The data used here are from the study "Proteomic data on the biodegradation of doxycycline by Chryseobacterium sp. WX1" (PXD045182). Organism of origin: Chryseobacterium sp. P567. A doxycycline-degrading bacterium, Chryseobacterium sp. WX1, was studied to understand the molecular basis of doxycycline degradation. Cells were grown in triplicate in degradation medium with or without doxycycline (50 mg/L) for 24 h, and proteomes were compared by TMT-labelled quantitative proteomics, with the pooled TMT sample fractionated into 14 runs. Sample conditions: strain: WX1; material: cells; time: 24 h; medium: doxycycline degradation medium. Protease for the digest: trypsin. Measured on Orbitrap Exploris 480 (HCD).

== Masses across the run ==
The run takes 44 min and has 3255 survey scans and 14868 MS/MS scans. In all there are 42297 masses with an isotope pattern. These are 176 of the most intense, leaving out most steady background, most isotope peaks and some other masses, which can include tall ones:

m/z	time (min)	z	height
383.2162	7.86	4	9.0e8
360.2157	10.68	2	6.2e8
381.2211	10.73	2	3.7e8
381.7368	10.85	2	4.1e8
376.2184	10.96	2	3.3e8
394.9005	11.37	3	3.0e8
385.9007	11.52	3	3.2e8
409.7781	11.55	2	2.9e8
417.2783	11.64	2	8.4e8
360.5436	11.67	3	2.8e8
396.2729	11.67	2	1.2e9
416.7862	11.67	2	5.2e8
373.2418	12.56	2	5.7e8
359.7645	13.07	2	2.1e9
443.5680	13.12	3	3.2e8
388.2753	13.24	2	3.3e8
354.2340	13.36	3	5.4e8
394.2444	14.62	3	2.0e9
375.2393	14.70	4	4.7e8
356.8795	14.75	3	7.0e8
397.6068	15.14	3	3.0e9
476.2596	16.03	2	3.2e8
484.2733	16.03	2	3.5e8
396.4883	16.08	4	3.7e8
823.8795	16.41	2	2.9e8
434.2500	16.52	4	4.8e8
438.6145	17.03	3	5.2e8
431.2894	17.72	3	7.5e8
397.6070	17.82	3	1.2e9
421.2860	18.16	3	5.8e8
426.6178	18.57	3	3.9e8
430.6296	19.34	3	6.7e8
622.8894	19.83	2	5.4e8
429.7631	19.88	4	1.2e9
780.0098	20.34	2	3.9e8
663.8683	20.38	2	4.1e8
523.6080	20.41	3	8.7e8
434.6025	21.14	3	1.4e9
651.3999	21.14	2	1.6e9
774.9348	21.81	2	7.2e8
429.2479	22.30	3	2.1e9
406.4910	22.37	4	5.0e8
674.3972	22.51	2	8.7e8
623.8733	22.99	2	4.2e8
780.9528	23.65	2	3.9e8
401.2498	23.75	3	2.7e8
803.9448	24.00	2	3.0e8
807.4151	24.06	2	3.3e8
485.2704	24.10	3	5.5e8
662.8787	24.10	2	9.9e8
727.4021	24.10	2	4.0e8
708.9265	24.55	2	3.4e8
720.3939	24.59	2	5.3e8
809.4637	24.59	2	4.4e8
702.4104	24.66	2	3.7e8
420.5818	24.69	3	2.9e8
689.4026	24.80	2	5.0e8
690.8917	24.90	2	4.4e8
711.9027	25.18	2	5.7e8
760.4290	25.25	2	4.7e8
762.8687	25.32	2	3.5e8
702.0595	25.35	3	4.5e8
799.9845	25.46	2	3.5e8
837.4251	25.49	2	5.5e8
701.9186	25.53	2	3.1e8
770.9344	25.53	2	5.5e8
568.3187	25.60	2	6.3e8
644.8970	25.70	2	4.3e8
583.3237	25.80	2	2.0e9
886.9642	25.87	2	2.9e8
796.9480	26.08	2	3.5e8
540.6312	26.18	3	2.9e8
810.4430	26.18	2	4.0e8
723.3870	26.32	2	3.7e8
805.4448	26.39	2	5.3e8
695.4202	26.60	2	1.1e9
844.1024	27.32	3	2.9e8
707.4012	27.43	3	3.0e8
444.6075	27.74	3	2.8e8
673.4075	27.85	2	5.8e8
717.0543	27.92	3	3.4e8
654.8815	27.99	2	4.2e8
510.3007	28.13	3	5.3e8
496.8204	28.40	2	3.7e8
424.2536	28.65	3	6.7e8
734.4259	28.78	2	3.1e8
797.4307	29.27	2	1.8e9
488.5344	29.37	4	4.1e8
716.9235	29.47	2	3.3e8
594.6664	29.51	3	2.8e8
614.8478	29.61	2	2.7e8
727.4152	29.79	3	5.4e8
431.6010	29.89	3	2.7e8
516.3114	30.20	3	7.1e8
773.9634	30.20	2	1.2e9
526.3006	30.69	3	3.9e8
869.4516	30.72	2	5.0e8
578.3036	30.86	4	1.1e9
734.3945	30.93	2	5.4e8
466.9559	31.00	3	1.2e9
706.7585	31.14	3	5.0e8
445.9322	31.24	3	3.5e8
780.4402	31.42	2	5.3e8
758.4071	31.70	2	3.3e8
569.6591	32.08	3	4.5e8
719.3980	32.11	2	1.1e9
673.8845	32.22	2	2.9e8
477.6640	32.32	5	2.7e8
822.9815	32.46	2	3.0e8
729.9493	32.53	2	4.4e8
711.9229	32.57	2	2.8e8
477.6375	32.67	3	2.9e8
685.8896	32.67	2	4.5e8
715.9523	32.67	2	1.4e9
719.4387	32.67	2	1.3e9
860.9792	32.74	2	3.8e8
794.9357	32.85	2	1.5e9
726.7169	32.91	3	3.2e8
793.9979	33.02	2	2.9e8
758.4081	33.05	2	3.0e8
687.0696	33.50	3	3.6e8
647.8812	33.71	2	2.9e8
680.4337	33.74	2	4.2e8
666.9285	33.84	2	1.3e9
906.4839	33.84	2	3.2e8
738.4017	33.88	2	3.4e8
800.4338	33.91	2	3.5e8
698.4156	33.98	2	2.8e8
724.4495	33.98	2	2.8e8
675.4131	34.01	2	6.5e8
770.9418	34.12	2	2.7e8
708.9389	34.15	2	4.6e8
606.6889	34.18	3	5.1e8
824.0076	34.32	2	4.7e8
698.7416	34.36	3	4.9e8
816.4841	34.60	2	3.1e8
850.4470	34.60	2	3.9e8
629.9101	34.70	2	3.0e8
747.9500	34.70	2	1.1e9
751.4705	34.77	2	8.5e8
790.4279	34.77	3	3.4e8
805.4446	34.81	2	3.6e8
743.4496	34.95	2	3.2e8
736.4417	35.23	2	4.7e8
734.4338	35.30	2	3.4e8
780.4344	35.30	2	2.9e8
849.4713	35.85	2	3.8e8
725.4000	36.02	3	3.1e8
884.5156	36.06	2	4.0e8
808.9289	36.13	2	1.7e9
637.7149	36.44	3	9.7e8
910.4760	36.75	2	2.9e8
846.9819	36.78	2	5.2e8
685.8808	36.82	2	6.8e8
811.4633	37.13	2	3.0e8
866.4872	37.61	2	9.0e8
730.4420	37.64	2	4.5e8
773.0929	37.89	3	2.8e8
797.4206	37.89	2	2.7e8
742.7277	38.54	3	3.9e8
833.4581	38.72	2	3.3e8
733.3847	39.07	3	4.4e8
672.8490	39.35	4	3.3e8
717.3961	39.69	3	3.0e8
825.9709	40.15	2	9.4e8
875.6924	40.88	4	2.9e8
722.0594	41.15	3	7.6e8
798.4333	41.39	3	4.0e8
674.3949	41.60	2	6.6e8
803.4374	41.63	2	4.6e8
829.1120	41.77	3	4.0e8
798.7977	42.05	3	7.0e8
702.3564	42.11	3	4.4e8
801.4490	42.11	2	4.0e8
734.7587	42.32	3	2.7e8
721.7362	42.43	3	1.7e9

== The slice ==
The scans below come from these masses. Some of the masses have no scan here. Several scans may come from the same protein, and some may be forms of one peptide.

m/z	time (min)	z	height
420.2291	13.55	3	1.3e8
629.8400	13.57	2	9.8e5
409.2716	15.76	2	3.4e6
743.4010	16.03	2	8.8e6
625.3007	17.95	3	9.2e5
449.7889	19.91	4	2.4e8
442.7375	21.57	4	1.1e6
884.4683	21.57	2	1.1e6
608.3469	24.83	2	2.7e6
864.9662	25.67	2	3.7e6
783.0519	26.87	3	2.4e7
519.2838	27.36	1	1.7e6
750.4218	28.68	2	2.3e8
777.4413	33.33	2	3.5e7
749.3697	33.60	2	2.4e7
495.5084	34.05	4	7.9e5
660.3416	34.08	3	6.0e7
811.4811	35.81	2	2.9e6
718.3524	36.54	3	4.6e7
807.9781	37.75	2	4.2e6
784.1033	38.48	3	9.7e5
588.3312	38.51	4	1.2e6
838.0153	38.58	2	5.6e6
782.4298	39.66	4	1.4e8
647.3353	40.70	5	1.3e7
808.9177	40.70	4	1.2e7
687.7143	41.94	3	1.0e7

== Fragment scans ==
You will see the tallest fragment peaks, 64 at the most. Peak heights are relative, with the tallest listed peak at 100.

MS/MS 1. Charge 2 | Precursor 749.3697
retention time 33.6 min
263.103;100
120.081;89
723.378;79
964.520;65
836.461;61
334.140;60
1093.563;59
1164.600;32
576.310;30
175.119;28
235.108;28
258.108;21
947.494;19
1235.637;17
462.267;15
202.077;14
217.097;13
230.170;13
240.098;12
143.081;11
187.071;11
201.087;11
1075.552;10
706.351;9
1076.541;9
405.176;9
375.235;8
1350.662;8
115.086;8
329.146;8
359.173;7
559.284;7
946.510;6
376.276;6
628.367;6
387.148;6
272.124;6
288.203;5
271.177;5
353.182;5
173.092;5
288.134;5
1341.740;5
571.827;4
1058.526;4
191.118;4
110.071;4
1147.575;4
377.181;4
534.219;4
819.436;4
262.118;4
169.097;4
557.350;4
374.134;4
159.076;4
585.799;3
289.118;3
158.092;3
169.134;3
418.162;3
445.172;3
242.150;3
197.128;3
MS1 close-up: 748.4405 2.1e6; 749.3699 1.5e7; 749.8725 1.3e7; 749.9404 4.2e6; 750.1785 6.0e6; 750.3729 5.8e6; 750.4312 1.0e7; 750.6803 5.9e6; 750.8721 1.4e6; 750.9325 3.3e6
Proposed peptide: FDAAEQLFNSSIR [99%]
From: Taurine catabolism dioxygenase TauD (EU348_10555, A0A411DMK7, Chryseobacterium indologenes)
Marked peaks: 115.086: internal-AA-CO; 120.081: imm F; 143.081: internal-AA; 158.092: y1-NH3; 159.076: internal-DA-CO; 173.092: internal-AE-CO; 175.119: y1; 187.071: internal-DA; 201.087: internal-AE; 235.108: a2; 240.098: internal-EQ-H2O; 242.150: internal-QL; 258.108: internal-EQ; 262.118: internal-FN; 263.103: b2; 271.177: y2-NH3; 272.124: internal-AAE; 288.203: y2; 329.146: internal-AEQ; 334.140: b3; 375.235: y3; 377.181: a4; 387.148: internal-DAAE; 405.176: b4; 462.267: y4; 534.219: b5; 559.284: y5-NH3; 576.310: y5; 706.351: y6-NH3; 723.378: y6; 819.436: y7-NH3; 836.461: y7; 946.510: y8-H2O; 947.494: y8-NH3; 964.520: y8; 1075.552: y9-H2O; 1076.541: y9-NH3; 1093.563: y9; 1147.575: y10-NH3; 1164.600: y10; 1235.637: y11; 1350.662: y12

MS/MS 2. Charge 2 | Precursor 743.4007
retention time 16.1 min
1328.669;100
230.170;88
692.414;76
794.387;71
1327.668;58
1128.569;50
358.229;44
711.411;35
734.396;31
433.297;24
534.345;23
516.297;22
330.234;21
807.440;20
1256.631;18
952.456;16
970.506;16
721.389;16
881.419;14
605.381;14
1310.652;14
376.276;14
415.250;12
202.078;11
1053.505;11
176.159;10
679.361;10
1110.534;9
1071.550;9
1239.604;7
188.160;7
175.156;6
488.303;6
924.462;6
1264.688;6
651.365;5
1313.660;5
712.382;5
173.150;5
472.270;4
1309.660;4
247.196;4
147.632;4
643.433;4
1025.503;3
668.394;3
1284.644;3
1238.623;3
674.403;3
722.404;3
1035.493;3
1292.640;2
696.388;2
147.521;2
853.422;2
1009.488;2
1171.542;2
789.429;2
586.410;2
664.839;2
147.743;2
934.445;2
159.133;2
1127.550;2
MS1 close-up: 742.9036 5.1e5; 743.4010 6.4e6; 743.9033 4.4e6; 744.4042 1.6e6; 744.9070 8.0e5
Proposed peptide: [+229.1629]-QGTYDSATGK[+229.1629] [99%]
From: PepSY domain-containing protein (EU348_06485, A0A411DKF1, Chryseobacterium indologenes)
Marked peaks: 230.170: tag ion; 330.234: a1; 358.229: b1; 376.276: y1; 415.250: b2; 433.297: y2; 488.303: a3; 516.297: b3; 534.345: y3; 605.381: y4; 651.365: a4; 674.403: y5-H2O; 679.361: b4; 692.414: y5; 734.396: parent-H2O++; 789.429: y6-H2O; 794.387: b5; 807.440: y6; 853.422: a6; 881.419: b6; 924.462: a7; 934.445: b7-H2O; 952.456: b7; 970.506: y7; 1025.503: a8; 1035.493: b8-H2O; 1053.505: b8; 1071.550: y8; 1110.534: b9; 1128.569: y9

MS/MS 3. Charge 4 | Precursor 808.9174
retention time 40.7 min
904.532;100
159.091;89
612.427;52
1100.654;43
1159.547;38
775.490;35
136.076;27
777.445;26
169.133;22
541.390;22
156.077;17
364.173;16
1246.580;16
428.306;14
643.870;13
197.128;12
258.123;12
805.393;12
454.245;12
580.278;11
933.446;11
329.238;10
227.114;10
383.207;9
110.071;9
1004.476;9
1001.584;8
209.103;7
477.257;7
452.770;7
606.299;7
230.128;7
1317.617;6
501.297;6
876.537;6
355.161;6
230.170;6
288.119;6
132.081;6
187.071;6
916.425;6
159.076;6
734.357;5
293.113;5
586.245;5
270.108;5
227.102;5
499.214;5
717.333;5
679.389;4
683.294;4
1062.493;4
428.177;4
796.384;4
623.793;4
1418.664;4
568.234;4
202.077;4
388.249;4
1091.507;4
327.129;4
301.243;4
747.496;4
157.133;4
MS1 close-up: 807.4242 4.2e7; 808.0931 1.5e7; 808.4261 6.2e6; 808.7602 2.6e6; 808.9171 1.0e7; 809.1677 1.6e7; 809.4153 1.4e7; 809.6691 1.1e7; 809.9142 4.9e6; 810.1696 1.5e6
Proposed peptide: [+229.1629]-VVIAYEPVWAIGTGETASPEQAQEIHAH [99%]
From: Triosephosphate isomerase (tpiA, A0A411DQL2, Chryseobacterium indologenes)
Marked peaks: 110.071: imm H; 136.076: imm Y; 156.077: y1; 159.076: internal-GT; 159.091: imm W; 169.133: internal-PV-CO; 187.071: internal-GE; 197.128: internal-PV; 209.103: y2-H2O; 227.102: internal-EP; 227.114: y2; 230.128: internal-WA-CO; 230.170: tag ion; 258.123: internal-WA; 270.108: internal-TGE-H2O; 288.119: internal-TGE; 293.113: internal-YE; 301.243: a1; 329.238: b1; 355.161: internal-PEQ; 364.173: y3; 383.207: internal-PVW; 428.306: b2; 454.245: internal-PVWA; 477.257: y4; 541.390: b3; 580.278: y10++; 606.299: y5; 612.427: b4; 623.793: y11++; 683.294: internal-PEQAQE; 717.333: y6-NH3; 734.357: y6; 747.496: a5; 775.490: b5; 805.393: y7; 876.537: a6; 904.532: b6; 916.425: y8-NH3; 933.446: y8; 1001.584: b7; 1062.493: y9; 1100.654: b8; 1159.547: y10; 1246.580: y11; 1317.617: y12; 1418.664: y13

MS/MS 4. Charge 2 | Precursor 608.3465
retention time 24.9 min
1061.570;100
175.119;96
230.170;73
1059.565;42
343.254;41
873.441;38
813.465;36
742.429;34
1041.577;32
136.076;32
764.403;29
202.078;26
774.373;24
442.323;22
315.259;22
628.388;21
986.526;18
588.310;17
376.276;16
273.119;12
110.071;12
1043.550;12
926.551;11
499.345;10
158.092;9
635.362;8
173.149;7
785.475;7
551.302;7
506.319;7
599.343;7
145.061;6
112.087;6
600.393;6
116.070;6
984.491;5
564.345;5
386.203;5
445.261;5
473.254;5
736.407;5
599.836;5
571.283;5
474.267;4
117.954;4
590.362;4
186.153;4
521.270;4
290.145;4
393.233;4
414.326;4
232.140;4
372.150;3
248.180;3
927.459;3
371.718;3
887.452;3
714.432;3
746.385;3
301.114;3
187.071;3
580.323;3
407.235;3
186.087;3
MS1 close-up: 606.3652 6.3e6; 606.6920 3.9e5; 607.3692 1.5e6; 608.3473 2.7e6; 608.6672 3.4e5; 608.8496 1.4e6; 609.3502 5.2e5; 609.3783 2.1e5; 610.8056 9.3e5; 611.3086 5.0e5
Proposed peptide: [+229.1629]-LVGENALDR [99%]
From: 4-hydroxyproline epimerase (EG352_03670, A0AAD0YRH1, Chryseobacterium indologenes)
Marked peaks: 112.087: imm R-NH3; 158.092: y1-NH3; 175.119: y1; 186.087: internal-NA; 187.071: internal-GE; 230.170: tag ion; 273.119: y2-NH3; 290.145: y2; 301.114: internal-GEN; 315.259: a1; 343.254: b1; 372.150: internal-GENA; 386.203: y3-NH3; 414.326: a2; 442.323: b2; 474.267: y4; 499.345: b3; 571.283: y5-NH3; 588.310: y5; 599.343: parent-H2O++; 599.836: parent-NH3++; 600.393: a4; 628.388: b4; 714.432: a5; 742.429: b5; 774.373: y7; 785.475: a6; 813.465: b6; 873.441: y8; 926.551: b7; 1041.577: b8

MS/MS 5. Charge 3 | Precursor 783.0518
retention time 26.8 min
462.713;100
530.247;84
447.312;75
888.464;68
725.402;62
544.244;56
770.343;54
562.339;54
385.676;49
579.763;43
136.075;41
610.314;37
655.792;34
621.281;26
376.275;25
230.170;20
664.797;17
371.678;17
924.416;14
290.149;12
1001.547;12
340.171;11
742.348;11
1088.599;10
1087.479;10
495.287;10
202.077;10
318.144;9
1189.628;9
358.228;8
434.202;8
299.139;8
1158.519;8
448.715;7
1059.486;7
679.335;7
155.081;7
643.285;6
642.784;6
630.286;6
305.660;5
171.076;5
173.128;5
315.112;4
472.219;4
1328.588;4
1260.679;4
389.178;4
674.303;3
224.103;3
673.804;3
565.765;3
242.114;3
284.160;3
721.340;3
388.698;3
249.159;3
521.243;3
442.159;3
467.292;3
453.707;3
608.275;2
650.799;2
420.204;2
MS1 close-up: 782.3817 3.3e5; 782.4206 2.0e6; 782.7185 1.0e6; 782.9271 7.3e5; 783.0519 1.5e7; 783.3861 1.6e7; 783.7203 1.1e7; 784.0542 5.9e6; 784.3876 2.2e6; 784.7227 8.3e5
Proposed peptide: [+229.1629]-QHDC[+57.0215]PGYATSIYYDAK[+229.1629] [99%]
From: Uncharacterized protein (EU348_15490, A0A411DQ99, Chryseobacterium indologenes)
Marked peaks: 136.075: imm Y; 155.081: internal-PG; 230.170: tag ion; 305.660: b3++; 315.112: internal-C[+57.0215]PG; 318.144: internal-PGY; 358.228: b1; 376.275: y1; 385.676: b4++; 389.178: internal-PGYA; 434.202: b5++; 442.159: internal-YYD; 447.312: y2; 453.707: b6-H2O++; 462.713: b6++; 467.292: a2; 495.287: b2; 544.244: b7++; 562.339: y3; 579.763: b8++; 610.314: b3; 621.281: b9-H2O++; 630.286: b9++; 664.797: b10-H2O++; 673.804: b10++; 674.303: b10++ M+1; 721.340: b11-H2O++; 725.402: y4; 742.348: a4; 770.343: b4; 888.464: y5; 924.416: b6; 1001.547: y6; 1059.486: a7; 1087.479: b7; 1158.519: b8; 1189.628: y8; 1328.588: b10-H2O

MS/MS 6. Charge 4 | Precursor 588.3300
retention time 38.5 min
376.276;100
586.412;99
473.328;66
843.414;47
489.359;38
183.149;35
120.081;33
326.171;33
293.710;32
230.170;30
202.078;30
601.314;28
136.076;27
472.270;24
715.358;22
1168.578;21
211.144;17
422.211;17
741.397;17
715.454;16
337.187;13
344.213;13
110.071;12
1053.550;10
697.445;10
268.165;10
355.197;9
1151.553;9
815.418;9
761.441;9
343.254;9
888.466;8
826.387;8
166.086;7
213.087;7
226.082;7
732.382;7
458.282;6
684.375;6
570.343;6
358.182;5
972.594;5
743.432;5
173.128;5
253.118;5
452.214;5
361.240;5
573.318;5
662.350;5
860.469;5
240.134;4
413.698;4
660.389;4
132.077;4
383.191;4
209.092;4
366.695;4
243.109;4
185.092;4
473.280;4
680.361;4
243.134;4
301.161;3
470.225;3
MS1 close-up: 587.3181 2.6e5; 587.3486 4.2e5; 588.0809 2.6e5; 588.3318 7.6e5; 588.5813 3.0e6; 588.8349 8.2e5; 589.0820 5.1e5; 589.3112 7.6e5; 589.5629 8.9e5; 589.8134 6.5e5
Proposed peptide: [+229.1629]-NQENQPIDPLGSIEPLK[+229.1629] [99%]
From: Toxic anion resistance protein (CRDW_34450, A0ABN7CI13, Chryseobacterium gambrini)
Marked peaks: 183.149: internal-PI-CO; 185.092: internal-DP-CO; 211.144: internal-PI; 213.087: internal-DP; 230.170: tag ion; 243.109: internal-NQ; 243.134: internal-IE; 268.165: internal-PLG; 293.710: y3++; 326.171: internal-PID; 344.213: b1; 355.197: internal-PLGS; 376.276: y1; 383.191: internal-DPLG; 472.270: b2; 489.359: y2; 573.318: a3; 586.412: y3; 601.314: b3; 697.445: y4-H2O; 715.358: b4; 715.454: y4; 815.418: a5; 826.387: b5-NH3; 843.414: b5; 972.594: y7; 1053.550: b7; 1151.553: b8-NH3; 1168.578: b8

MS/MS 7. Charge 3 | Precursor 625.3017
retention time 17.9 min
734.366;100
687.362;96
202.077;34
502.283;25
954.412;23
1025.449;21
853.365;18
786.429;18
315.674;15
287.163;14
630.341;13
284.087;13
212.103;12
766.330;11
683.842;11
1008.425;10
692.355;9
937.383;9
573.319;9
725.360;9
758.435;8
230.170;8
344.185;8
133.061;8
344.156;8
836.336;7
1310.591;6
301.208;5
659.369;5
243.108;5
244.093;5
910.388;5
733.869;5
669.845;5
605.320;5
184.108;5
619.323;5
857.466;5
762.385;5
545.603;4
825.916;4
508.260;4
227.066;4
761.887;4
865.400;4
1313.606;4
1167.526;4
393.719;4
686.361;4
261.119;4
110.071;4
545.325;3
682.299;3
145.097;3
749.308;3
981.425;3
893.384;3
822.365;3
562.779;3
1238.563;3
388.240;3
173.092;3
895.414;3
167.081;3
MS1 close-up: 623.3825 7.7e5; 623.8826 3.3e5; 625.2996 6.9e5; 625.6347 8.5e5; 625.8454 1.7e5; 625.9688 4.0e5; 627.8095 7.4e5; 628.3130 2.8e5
Proposed peptide: no confident match

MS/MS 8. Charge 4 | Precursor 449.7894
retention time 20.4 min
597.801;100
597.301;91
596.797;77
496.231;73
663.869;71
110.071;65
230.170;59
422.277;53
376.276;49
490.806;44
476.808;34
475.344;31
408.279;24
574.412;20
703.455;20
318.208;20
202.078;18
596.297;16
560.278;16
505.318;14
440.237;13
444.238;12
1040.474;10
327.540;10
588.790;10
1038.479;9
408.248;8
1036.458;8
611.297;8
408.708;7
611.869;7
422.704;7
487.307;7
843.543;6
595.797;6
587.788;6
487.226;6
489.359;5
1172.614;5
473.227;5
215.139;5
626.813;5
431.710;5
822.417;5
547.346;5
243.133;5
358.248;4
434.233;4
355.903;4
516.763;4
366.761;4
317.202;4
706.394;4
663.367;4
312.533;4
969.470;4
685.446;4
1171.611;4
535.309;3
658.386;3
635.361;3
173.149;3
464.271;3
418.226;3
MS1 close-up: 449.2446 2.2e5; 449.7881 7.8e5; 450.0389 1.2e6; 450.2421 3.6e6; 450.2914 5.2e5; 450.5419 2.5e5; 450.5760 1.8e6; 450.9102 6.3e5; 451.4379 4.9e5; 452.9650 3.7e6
Proposed peptide: [+229.1629]-K[+229.1629]AGQHLEVVK[+229.1629] [99%]
From: Triosephosphate isomerase (tpiA, A0A411DQL2, Chryseobacterium indologenes)
Marked peaks: 110.071: imm H; 230.170: tag ion; 327.540: b5+++; 358.248: b3++; 376.276: y1; 408.248: b7+++; 422.277: b4++; 475.344: y2; 490.806: b5++; 547.346: b6++; 574.412: y3; 611.869: b7++; 685.446: y4-H2O; 703.455: y4; 843.543: b4

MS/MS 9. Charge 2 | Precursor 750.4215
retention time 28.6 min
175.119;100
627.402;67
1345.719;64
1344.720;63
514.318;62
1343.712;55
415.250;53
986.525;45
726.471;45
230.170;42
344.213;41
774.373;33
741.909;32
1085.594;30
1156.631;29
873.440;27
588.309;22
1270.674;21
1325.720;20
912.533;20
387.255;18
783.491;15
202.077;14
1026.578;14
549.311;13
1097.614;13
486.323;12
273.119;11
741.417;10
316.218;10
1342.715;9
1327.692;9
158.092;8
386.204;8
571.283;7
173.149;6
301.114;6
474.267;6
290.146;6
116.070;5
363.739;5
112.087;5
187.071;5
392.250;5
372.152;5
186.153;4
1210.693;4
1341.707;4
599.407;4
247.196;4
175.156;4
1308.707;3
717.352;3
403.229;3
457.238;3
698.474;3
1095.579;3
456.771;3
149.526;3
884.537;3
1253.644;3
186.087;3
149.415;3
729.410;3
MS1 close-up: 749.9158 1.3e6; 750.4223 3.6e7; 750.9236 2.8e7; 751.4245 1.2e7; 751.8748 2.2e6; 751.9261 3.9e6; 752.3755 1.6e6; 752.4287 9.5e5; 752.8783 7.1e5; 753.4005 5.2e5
Relative to scan 4, the neutral mass is about 284.15 Da heavier. The peaks in common include that scan's y1, y2, y4, y5, y7 and y8. Moved by the same mass: that scan's b1 to 627.402 (b4 here), b2 to 726.471 (b5 here), b3 to 783.491 (b6 here), b4 to 912.533 (b7 here), b5 to 1026.578 (b8 here).
Proposed peptide: [+229.1629]-NAVLVGENALDR [99%]
From: 4-hydroxyproline epimerase (EG352_03670, A0AAD0YRH1, Chryseobacterium indologenes)
Marked peaks: 112.087: imm R-NH3; 158.092: y1-NH3; 175.119: y1; 186.087: internal-NA; 187.071: internal-GE; 230.170: tag ion; 273.119: y2-NH3; 290.146: y2; 301.114: internal-GEN; 316.218: a1; 344.213: b1; 372.152: internal-GENA; 386.204: y3-NH3; 387.255: a2; 403.229: y3; 415.250: b2; 457.238: y4-NH3; 474.267: y4; 486.323: a3; 514.318: b3; 571.283: y5-NH3; 588.309: y5; 599.407: a4; 627.402: b4; 698.474: a5; 717.352: y6; 726.471: b5; 741.417: parent-H2O++; 741.909: parent-NH3++; 774.373: y7; 783.491: b6; 873.440: y8; 884.537: a7; 912.533: b7; 986.525: y9; 1026.578: b8; 1085.594: y10; 1097.614: b9; 1156.631: y11; 1210.693: b10; 1308.707: b11-NH3; 1325.720: b11

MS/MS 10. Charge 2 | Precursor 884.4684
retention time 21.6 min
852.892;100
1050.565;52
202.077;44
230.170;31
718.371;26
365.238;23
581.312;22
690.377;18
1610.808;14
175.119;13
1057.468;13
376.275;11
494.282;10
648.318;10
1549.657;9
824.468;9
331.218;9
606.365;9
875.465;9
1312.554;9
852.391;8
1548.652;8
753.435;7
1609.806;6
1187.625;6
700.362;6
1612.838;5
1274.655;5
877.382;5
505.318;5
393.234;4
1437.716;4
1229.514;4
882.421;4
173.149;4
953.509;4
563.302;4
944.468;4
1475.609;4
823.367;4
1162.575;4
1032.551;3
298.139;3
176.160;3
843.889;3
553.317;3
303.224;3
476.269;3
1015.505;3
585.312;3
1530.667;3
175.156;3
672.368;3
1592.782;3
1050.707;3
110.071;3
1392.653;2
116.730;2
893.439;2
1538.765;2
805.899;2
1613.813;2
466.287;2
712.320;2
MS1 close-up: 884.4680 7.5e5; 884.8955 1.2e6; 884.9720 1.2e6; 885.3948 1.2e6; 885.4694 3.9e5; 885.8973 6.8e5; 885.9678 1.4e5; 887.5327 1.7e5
Proposed peptide: [+229.1629]-TYSHPEAFTEK[+229.1629] [99%]
From: DUF3887 domain-containing protein (EU348_12915, A0A411DNT4, Chryseobacterium indologenes)
Marked peaks: 110.071: imm H; 230.170: tag ion; 298.139: internal-PEA; 303.224: a1; 331.218: b1; 376.275: y1; 466.287: a2; 476.269: b2-H2O; 494.282: b2; 505.318: y2; 553.317: a3; 563.302: b3-H2O; 581.312: b3; 585.312: y8-H2O++; 606.365: y3; 690.377: a4; 700.362: b4-H2O; 718.371: b4; 753.435: y4; 824.468: y5; 875.465: parent-H2O++; 944.468: b6; 953.509: y6; 1015.505: b7; 1032.551: y7-H2O; 1050.565: y7; 1162.575: b8; 1187.625: y8; 1274.655: y9; 1392.653: b10; 1437.716: y10

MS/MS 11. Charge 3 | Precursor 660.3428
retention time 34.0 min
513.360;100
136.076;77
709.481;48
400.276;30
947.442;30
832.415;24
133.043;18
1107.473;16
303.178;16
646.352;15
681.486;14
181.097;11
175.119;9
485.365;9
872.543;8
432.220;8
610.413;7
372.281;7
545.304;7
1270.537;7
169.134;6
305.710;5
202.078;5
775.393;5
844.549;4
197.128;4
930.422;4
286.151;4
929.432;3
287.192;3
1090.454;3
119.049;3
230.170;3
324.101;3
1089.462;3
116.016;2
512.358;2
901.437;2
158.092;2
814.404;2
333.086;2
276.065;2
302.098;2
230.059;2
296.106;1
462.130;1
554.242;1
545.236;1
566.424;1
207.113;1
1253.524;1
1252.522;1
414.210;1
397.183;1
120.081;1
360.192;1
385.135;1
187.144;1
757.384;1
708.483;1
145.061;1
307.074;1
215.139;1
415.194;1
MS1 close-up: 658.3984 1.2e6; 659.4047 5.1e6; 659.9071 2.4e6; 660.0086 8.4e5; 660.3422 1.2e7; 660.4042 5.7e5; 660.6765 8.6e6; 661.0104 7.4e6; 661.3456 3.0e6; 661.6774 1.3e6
Proposed peptide: [+229.1629]-GLIPVYC[+57.0215]N[+0.9840]GETLEQR [99%]
From: Triosephosphate isomerase (tpiA, A0A411DQL2, Chryseobacterium indologenes)
Marked peaks: 133.043: imm C(cam); 136.076: imm Y; 158.092: y1-NH3; 169.134: internal-PV-CO; 175.119: y1; 187.144: internal-TL-CO; 197.128: internal-PV; 215.139: internal-TL; 230.170: tag ion; 276.065: internal-C[+57.0215]N[+0.9840]; 286.151: y2-NH3; 287.192: b1; 296.106: internal-YC[+57.0215]-CO; 302.098: internal-N[+0.9840]GE; 303.178: y2; 324.101: internal-YC[+57.0215]; 333.086: internal-C[+57.0215]N[+0.9840]G; 360.192: internal-PVY; 372.281: a2; 400.276: b2; 414.210: y3-H2O; 415.194: y3-NH3; 432.220: y3; 462.130: internal-C[+57.0215]N[+0.9840]GE; 485.365: a3; 513.360: b3; 545.236: y9-H2O++; 545.304: y4; 554.242: y9++; 610.413: b4; 646.352: y5; 681.486: a5; 709.481: b5; 757.384: y6-H2O; 775.393: y6; 814.404: y7-H2O; 832.415: y7; 844.549: a6; 872.543: b6; 929.432: y8-H2O; 930.422: y8-NH3; 947.442: y8; 1089.462: y9-H2O; 1090.454: y9-NH3; 1107.473: y9; 1252.522: y10-H2O; 1253.524: y10-H2O M+1; 1270.537: y10

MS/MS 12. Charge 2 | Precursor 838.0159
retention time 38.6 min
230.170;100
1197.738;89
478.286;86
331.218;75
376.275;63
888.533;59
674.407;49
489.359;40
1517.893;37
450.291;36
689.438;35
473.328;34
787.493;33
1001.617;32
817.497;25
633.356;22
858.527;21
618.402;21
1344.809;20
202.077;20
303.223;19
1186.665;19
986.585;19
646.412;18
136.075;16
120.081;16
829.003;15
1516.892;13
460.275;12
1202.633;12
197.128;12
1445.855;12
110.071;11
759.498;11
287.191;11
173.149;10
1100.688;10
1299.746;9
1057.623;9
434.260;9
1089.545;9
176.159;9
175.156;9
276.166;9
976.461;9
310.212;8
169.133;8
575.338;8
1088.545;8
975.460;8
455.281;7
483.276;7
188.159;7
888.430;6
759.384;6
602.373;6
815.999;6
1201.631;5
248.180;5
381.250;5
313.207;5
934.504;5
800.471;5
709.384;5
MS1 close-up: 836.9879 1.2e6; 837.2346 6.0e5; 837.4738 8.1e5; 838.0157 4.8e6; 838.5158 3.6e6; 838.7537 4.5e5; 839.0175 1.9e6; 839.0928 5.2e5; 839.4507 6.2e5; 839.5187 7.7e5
Proposed peptide: [+229.1629]-TFPVIAQAELK[+229.1629] [99%]
From: Hydrogenase (EG352_15725, A0A1Z3W6N2, Chryseobacterium indologenes)
Marked peaks: 120.081: imm F; 169.133: internal-PV-CO; 197.128: internal-PV; 230.170: tag ion; 303.223: a1; 310.212: internal-PVI; 331.218: b1; 376.275: y1; 381.250: internal-PVIA; 450.291: a2; 460.275: b2-H2O; 478.286: b2; 489.359: y2; 575.338: b3; 618.402: y3; 646.412: a4; 674.407: b4; 689.438: y4; 759.498: a5; 787.493: b5; 800.471: y5-NH3; 817.497: y5; 829.003: parent-H2O++; 858.527: b6; 888.533: y6; 986.585: b7; 1001.617: y7; 1057.623: b8; 1100.688: y8; 1186.665: b9; 1197.738: y9; 1299.746: b10; 1344.809: y10

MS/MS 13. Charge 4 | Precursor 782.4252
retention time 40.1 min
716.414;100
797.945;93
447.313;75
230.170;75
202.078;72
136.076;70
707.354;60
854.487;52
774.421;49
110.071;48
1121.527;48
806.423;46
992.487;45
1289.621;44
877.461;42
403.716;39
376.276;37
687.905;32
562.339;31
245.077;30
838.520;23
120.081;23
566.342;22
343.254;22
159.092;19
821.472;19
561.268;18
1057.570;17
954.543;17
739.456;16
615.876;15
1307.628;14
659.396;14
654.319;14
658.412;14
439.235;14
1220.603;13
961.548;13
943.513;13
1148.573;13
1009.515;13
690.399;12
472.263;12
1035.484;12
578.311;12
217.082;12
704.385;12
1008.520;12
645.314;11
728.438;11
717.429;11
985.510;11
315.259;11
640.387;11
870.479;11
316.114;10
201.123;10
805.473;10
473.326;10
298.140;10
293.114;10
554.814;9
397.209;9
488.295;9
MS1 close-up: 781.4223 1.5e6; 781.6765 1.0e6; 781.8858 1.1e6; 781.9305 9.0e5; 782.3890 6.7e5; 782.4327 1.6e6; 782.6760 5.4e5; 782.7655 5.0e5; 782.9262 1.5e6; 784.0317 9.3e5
Proposed peptide: [+229.1629]-YGQEVADEVSILYGGSVK[+229.1629]PDNAK[+229.1629] [85%] / something unlisted [15%]
From: Triosephosphate isomerase (tpiA, A0A411DQL2, Chryseobacterium indologenes)
Marked peaks: 136.076: imm Y; 230.170: tag ion; 316.114: internal-ADE; 376.276: y1; 447.313: y2; 578.311: b3; 707.354: b4; 774.421: y18+++; 806.423: b5; 877.461: b6; 992.487: b7; 1121.527: b8; 1220.603: b9; 1289.621: b10-H2O; 1307.628: b10

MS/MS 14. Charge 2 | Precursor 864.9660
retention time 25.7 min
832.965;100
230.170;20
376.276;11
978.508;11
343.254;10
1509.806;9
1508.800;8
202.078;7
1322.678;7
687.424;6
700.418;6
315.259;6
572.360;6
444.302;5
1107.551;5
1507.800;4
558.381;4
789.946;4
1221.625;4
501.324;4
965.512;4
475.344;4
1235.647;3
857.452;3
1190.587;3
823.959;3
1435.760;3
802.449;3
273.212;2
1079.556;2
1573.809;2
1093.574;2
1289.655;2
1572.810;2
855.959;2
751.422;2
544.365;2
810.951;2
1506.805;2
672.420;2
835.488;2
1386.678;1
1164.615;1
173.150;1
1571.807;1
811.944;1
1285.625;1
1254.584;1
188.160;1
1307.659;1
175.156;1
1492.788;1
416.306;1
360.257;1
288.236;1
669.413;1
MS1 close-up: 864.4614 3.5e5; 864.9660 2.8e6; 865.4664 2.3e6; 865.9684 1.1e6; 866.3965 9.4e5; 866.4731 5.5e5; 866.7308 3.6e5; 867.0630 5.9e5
Proposed peptide: [+229.1629]-LTGAQYDEM[+15.9949]VK[+229.1629] [99%]
From: Uncharacterized protein (EU348_15490, A0A411DQ99, Chryseobacterium indologenes)
Marked peaks: 230.170: tag ion; 315.259: a1; 343.254: b1; 376.276: y1; 416.306: a2; 444.302: b2; 475.344: y2; 501.324: b3; 544.365: a4; 558.381: y3-CH4SO; 572.360: b4; 672.420: a5; 687.424: y4-CH4SO; 700.418: b5; 751.422: y4; 802.449: y5-CH4SO; 832.965: parent-CH4SO++; 855.959: parent-H2O++; 965.512: y6-CH4SO; 978.508: b7; 1079.556: a8; 1093.574: y7-CH4SO; 1107.551: b8; 1164.615: y8-CH4SO; 1190.587: b9-CH4SO; 1221.625: y9-CH4SO; 1254.584: b9; 1285.625: y9; 1289.655: b10-CH4SO; 1322.678: y10-CH4SO; 1386.678: y10

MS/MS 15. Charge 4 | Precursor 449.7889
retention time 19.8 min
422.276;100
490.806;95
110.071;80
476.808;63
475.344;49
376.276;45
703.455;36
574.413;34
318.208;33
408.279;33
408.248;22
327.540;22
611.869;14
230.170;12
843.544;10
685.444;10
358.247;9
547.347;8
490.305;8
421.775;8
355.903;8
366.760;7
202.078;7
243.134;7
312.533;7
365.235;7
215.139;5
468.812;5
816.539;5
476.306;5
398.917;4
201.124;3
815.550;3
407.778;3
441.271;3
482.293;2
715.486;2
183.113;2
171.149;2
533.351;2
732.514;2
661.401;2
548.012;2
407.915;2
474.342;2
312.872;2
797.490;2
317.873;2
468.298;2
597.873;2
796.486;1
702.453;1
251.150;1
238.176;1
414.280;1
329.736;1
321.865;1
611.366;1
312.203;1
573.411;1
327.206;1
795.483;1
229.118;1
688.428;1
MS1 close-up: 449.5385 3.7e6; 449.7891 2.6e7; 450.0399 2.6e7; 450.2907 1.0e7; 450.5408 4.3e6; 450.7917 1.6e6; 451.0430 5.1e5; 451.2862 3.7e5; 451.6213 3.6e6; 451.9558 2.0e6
The same precursor as scan 8. Recurring here: that scan's b5+++, b6++, b7++, b7+++, y1, y2, y3 and y4.
Proposed peptide: [+229.1629]-K[+229.1629]AGQHLEVVK[+229.1629] [99%]
From: Triosephosphate isomerase (tpiA, A0A411DQL2, Chryseobacterium indologenes)
Marked peaks: 110.071: imm H; 201.124: internal-EV-CO; 215.139: internal-LE-CO; 229.118: internal-EV; 230.170: tag ion; 238.176: y2++; 243.134: internal-LE; 251.150: internal-HL; 327.540: b5+++; 329.736: b2++; 358.247: b3++; 365.235: b6+++; 376.276: y1; 408.248: b7+++; 422.276: b4++; 441.271: b8+++; 468.298: y6-H2O++; 475.344: y2; 482.293: b5-NH3++; 490.806: b5++; 547.347: b6++; 574.413: y3; 611.869: b7++; 661.401: b8++; 685.444: y4-H2O; 703.455: y4; 715.486: b3; 815.550: a4; 816.539: y5; 843.544: b4

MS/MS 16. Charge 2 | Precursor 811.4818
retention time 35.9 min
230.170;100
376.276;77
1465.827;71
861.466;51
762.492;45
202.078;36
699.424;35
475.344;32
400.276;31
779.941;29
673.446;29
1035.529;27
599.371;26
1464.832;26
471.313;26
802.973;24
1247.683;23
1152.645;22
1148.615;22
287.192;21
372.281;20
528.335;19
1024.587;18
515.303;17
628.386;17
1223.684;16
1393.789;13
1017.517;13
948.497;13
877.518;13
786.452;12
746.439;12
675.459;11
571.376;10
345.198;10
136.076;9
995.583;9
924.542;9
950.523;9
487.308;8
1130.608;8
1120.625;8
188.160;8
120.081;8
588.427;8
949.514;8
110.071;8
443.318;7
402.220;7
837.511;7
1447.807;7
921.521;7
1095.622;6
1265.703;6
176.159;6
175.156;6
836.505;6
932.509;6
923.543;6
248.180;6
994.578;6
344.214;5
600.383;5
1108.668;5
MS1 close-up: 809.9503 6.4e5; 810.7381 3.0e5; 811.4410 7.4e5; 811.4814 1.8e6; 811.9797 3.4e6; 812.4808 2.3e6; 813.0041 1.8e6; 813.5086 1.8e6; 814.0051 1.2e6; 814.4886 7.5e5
Proposed peptide: [+229.1629]-N[+0.9840]GLIASYPSLK[+229.1629] [50%] / [+229.1629]-N[+0.9840]GLLASYPSLK[+229.1629] [50%]
From: FAD-binding oxidoreductase (EG352_21120, A0AAD1DXK2, Chryseobacterium indologenes)
Marked peaks under the best match: 136.076: imm Y; 230.170: tag ion; 345.198: b1; 376.276: y1; 402.220: b2; 487.308: a3; 515.303: b3; 628.386: b4; 673.446: y4; 699.424: b5; 786.452: b6; 802.973: parent-NH3++; 836.505: y5; 921.521: a7; 923.543: y6; 949.514: b7; 950.523: b7 M+1; 994.578: y7
Apparently also in the isolation window: [+229.1629]-GLAGAFNSSIVK[+229.1629] (2+), giving 400.276: b2; 471.313: b3; 475.344: y2; 528.335: b4; 588.427: y3; 599.371: b5; 675.459: y4; 746.439: b6; 762.492: y5

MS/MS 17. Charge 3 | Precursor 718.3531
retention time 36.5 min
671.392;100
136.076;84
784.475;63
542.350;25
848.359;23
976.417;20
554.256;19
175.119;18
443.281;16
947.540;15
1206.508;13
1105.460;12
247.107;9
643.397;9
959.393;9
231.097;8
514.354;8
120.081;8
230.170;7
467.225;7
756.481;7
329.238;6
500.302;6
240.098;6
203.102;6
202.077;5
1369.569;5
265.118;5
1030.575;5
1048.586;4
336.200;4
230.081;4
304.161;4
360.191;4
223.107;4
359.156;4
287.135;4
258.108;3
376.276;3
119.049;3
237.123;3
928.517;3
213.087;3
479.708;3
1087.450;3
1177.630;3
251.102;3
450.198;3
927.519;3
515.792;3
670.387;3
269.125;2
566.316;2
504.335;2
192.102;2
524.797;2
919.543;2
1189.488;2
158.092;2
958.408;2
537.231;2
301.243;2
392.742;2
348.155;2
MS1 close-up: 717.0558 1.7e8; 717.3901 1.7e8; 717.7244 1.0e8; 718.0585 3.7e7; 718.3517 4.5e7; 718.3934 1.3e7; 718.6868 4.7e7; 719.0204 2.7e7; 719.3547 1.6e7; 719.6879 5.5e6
Proposed peptide: [+229.1629]-VNVEIYTEQMYSYER [99%]
From: Acyl-CoA thioesterase (EU348_03790, A0A411DIX3, Chryseobacterium indologenes)
Marked peaks: 136.076: imm Y; 158.092: y1-NH3; 175.119: y1; 203.102: internal-TE-CO; 213.087: internal-TE-H2O; 223.107: internal-YS-CO; 230.170: tag ion; 231.097: internal-TE; 237.123: internal-YT-CO; 240.098: internal-EQ-H2O; 247.107: internal-YT-H2O; 251.102: internal-YS; 258.108: internal-EQ; 265.118: internal-YT; 287.135: y2-NH3; 301.243: a1; 304.161: y2; 329.238: b1; 359.156: internal-TEQ; 443.281: b2; 450.198: y3-NH3; 467.225: y3; 479.708: y7-H2O++; 514.354: a3; 537.231: y4-NH3; 542.350: b3; 554.256: y4; 643.397: a4; 671.392: b4; 756.481: a5; 784.475: b5; 848.359: y6; 919.543: a6; 947.540: b6; 958.408: y7-H2O; 959.393: y7-NH3; 976.417: y7; 1030.575: b7-H2O; 1048.586: b7; 1087.450: y8-H2O; 1105.460: y8; 1177.630: b8; 1189.488: y9-NH3; 1206.508: y9; 1369.569: y10

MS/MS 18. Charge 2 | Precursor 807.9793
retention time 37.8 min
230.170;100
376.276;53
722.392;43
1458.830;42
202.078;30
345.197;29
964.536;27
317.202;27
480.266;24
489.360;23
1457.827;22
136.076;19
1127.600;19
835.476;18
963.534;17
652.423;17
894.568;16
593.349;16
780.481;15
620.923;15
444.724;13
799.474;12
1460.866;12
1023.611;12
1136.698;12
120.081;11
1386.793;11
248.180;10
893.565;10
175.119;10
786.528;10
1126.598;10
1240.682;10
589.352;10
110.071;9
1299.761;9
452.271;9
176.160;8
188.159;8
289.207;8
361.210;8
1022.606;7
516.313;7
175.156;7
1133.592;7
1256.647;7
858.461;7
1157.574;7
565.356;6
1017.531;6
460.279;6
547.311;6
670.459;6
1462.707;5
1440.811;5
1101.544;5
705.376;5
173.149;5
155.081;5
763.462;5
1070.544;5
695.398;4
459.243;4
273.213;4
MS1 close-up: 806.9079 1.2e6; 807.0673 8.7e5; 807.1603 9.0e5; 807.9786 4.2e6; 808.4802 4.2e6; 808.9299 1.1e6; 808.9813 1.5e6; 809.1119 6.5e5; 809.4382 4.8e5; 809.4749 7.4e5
Proposed peptide: [+229.1629]-SYLEIQYLK[+229.1629] [99%]
From: Aminopeptidase (EU348_06565, A0A411DTV5, Chryseobacterium indologenes)
Marked peaks: 136.076: imm Y; 230.170: tag ion; 289.207: a1; 317.202: b1; 376.276: y1; 452.271: a2; 480.266: b2; 489.360: y2; 565.356: a3; 593.349: b3; 652.423: y3; 722.392: b4; 763.462: y4-NH3; 780.481: y4; 835.476: b5; 893.565: y5; 963.534: b6; 1022.606: y6; 1126.598: b7

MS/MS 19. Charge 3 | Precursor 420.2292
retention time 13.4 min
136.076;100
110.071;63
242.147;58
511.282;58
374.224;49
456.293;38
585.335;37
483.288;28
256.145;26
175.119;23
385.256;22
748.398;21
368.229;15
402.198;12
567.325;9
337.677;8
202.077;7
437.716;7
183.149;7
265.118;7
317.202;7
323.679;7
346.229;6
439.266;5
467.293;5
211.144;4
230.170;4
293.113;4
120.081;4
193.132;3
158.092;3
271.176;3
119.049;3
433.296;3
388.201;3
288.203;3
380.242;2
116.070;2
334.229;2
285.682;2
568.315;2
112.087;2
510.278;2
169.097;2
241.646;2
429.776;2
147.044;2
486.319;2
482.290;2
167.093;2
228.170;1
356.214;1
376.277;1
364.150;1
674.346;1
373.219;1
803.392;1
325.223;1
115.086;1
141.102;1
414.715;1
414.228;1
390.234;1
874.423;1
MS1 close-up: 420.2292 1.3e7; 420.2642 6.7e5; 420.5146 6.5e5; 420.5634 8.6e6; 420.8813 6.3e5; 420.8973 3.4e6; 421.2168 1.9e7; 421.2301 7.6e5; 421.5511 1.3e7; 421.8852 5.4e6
Proposed peptide: [+229.1629]-SGHYEAPIR [99%]
From: Hydrogenase (EG352_15725, A0A1Z3W6N2, Chryseobacterium indologenes)
Marked peaks: 110.071: imm H; 112.087: imm R-NH3; 136.076: imm Y; 141.102: internal-AP-CO; 158.092: y1-NH3; 169.097: internal-AP; 175.119: y1; 183.149: internal-PI-CO; 193.132: y3++; 211.144: internal-PI; 230.170: tag ion; 256.145: b3++; 265.118: internal-YE-CO; 271.176: y2-NH3; 288.203: y2; 293.113: internal-YE; 317.202: b1; 337.677: b4++; 346.229: a2; 356.214: b2-H2O; 364.150: internal-YEA; 368.229: y3-NH3; 374.224: b2; 385.256: y3; 402.198: b5++; 414.228: parent-H2O+++; 437.716: b6++; 439.266: y4-NH3; 456.293: y4; 483.288: a3; 511.282: b3; 567.325: y5-H2O; 585.335: y5; 674.346: b4; 748.398: y6; 803.392: b5; 874.423: b6

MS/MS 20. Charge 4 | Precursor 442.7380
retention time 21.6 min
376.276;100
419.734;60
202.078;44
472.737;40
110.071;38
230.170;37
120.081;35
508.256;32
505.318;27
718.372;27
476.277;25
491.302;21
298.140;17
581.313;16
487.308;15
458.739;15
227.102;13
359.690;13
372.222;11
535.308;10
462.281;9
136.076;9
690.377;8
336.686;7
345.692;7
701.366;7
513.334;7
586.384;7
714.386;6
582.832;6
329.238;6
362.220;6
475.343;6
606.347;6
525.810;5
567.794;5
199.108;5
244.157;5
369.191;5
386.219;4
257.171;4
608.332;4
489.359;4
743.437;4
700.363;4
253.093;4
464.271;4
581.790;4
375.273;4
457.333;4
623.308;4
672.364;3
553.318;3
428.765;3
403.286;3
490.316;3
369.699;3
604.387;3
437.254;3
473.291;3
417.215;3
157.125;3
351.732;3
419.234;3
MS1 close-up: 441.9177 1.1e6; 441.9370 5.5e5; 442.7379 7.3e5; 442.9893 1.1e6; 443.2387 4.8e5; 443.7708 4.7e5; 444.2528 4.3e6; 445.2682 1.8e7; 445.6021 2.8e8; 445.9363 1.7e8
Same neutral mass as scan 10, in a different charge state and at about the same time. Recurring here: that scan's b3, b4, y1 and y2.
Proposed peptide: [+229.1629]-TYSHPEAFTEK[+229.1629] [99%]
From: DUF3887 domain-containing protein (EU348_12915, A0A411DNT4, Chryseobacterium indologenes)
Marked peaks: 110.071: imm H; 120.081: imm F; 136.076: imm Y; 199.108: internal-PE-CO; 227.102: internal-PE; 230.170: tag ion; 244.157: y2-H2O++; 298.140: internal-PEA; 359.690: b4++; 376.276: y1; 472.737: b6++; 487.308: y2-H2O; 505.318: y2; 508.256: b7++; 553.318: a3; 581.313: b3; 581.790: b8++; 623.308: b9-H2O++; 690.377: a4; 700.363: b4-H2O; 718.372: b4

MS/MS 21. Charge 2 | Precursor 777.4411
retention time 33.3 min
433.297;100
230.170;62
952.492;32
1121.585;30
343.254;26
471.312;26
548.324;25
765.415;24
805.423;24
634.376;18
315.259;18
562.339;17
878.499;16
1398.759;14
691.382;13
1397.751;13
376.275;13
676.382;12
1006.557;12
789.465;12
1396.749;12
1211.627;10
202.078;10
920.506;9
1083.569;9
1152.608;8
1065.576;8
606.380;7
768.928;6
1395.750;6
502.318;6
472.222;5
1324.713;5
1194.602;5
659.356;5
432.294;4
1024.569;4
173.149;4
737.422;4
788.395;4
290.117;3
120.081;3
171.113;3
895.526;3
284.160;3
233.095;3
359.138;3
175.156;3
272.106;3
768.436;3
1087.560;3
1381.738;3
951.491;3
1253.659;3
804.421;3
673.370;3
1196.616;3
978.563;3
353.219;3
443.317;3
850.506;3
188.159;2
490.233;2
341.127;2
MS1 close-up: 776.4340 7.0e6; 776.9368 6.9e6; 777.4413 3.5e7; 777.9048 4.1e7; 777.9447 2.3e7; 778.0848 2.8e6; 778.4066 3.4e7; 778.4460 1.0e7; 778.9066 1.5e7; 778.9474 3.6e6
Proposed peptide: MK[+229.1629]IFENGEK[+229.1629] [95%] / MK[+229.1629]IFENEGK[+229.1629] [5%]
From: a variant or close relative of Class A beta-lactamase-related serine hydrolase (EU348_13100, A0A411DP40, Chryseobacterium indologenes)
Marked peaks under the best match: 120.081: imm F; 230.170: tag ion; 376.275: y1; 562.339: y3; 659.356: y4-NH3; 676.382: y4; 768.436: parent-H2O++; 768.928: parent-NH3++; 788.395: y5-NH3; 805.423: y5; 850.506: a5; 878.499: b5; 952.492: y6; 1065.576: y7

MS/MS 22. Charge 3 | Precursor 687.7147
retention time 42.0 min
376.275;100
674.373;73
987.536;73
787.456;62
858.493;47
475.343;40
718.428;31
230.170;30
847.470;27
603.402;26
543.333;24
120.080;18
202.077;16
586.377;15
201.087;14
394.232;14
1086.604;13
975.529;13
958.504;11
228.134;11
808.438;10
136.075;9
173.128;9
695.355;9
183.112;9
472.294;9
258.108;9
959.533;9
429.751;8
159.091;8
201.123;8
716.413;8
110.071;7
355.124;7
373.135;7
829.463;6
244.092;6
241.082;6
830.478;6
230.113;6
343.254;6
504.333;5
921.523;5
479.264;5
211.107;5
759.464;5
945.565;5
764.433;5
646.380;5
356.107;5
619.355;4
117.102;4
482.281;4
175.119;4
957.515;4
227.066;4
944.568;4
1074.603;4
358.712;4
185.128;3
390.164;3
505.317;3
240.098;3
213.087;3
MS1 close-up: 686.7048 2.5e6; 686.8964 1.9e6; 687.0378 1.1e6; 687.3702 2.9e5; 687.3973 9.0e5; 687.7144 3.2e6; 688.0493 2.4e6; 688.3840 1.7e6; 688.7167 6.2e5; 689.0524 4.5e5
Proposed peptide: [+229.1629]-LEAMLAEVQEDQVK[+229.1629] [99%]
From: Phospholipase C, phosphocholine-specific (EU348_01440, A0A411DHY5, Chryseobacterium indologenes)
Marked peaks: 185.128: internal-LA; 201.087: internal-EA; 228.134: internal-VQ; 230.113: internal-QE-CO; 230.170: tag ion; 240.098: internal-QE-H2O; 244.092: internal-DQ; 258.108: internal-QE; 343.254: b1; 355.124: internal-QED-H2O; 373.135: internal-QED; 376.275: y1; 472.294: b2; 475.343: y2; 479.264: y6-H2O++; 543.333: b3; 586.377: y3-NH3; 603.402: y3; 646.380: a4; 674.373: b4; 718.428: y4; 759.464: a5; 787.456: b5; 829.463: y5-H2O; 847.470: y5; 858.493: b6; 957.515: y6-H2O; 958.504: y6-NH3; 975.529: y6; 987.536: b7; 1074.603: y7; 1086.604: b8

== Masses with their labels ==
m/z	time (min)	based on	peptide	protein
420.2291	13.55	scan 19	[+229.1629]-SGHYEAPIR	Hydrogenase (A0A1Z3W6N2)
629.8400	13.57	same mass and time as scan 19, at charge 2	[+229.1629]-SGHYEAPIR	Hydrogenase (A0A1Z3W6N2)
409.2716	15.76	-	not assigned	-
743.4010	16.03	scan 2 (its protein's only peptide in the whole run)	[+229.1629]-QGTYDSATGK[+229.1629]	PepSY domain-containing protein (A0A411DKF1) (rests on one peptide)
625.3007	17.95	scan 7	not assigned	-
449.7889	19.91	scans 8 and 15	[+229.1629]-K[+229.1629]AGQHLEVVK[+229.1629]	tpiA
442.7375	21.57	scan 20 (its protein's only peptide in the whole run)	[+229.1629]-TYSHPEAFTEK[+229.1629]	DUF3887 domain-containing protein (A0A411DNT4) (rests on one peptide)
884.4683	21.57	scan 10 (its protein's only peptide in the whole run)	[+229.1629]-TYSHPEAFTEK[+229.1629]	DUF3887 domain-containing protein (A0A411DNT4) (rests on one peptide)
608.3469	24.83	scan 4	[+229.1629]-LVGENALDR	4-hydroxyproline epimerase (A0AAD0YRH1)
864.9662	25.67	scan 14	[+229.1629]-LTGAQYDEM[+15.9949]VK[+229.1629]	Uncharacterized protein (A0A411DQ99)
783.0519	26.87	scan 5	[+229.1629]-QHDC[+57.0215]PGYATSIYYDAK[+229.1629]	Uncharacterized protein (A0A411DQ99)
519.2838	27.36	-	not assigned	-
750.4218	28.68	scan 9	[+229.1629]-NAVLVGENALDR	4-hydroxyproline epimerase (A0AAD0YRH1)
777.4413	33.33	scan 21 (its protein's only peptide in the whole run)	MK[+229.1629]IFENGEK[+229.1629]	a variant or close relative of Class A beta-lactamase-related serine hydrolase (A0A411DP40) (rests on one peptide)
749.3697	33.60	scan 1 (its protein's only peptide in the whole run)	FDAAEQLFNSSIR	Taurine catabolism dioxygenase TauD (A0A411DMK7) (rests on one peptide)
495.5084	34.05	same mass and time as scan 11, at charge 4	[+229.1629]-GLIPVYC[+57.0215]N[+0.9840]GETLEQR	tpiA
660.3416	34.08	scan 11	[+229.1629]-GLIPVYC[+57.0215]N[+0.9840]GETLEQR	tpiA
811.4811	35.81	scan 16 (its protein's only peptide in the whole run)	[+229.1629]-N[+0.9840]GLIASYPSLK[+229.1629] (I or L uncertain)	FAD-binding oxidoreductase (A0AAD1DXK2) (rests on one peptide)
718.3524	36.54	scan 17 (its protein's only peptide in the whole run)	[+229.1629]-VNVEIYTEQMYSYER	Acyl-CoA thioesterase (A0A411DIX3) (rests on one peptide)
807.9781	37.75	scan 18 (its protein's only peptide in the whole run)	[+229.1629]-SYLEIQYLK[+229.1629]	Aminopeptidase (A0A411DTV5) (rests on one peptide)
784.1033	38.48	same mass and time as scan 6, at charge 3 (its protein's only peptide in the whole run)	[+229.1629]-NQENQPIDPLGSIEPLK[+229.1629]	Toxic anion resistance protein (A0ABN7CI13) (rests on one peptide)
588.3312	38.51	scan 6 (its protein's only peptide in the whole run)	[+229.1629]-NQENQPIDPLGSIEPLK[+229.1629]	Toxic anion resistance protein (A0ABN7CI13) (rests on one peptide)
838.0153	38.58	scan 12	[+229.1629]-TFPVIAQAELK[+229.1629]	Hydrogenase (A0A1Z3W6N2)
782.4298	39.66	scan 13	[+229.1629]-YGQEVADEVSILYGGSVK[+229.1629]PDNAK[+229.1629]	tpiA
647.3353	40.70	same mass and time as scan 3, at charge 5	[+229.1629]-VVIAYEPVWAIGTGETASPEQAQEIHAH	tpiA
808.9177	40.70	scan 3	[+229.1629]-VVIAYEPVWAIGTGETASPEQAQEIHAH	tpiA
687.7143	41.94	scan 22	[+229.1629]-LEAMLAEVQEDQVK[+229.1629]	Phospholipase C, phosphocholine-specific (A0A411DHY5)

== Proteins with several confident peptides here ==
- Scans 3, 8, 11, 13 and 15: 4 peptides of Triosephosphate isomerase (tpiA, A0A411DQL2, Chryseobacterium indologenes). These scans cover residues 121-145, 163-190 and 199-221 of its 252 residues.
- Scans 4 and 9: 2 peptides of 4-hydroxyproline epimerase (EG352_03670, A0AAD0YRH1, Chryseobacterium indologenes). These scans cover residues 238-249 of its 332 residues.
- Scans 5 and 14: 2 peptides of Uncharacterized protein (EU348_15490, A0A411DQ99, Chryseobacterium indologenes). These scans cover residues 90-100 and 122-137 of its 169 residues.
- Scans 12 and 19: 2 peptides of Hydrogenase (EG352_15725, A0A1Z3W6N2, Chryseobacterium indologenes). These scans cover residues 2-10 and 436-446 of its 465 residues.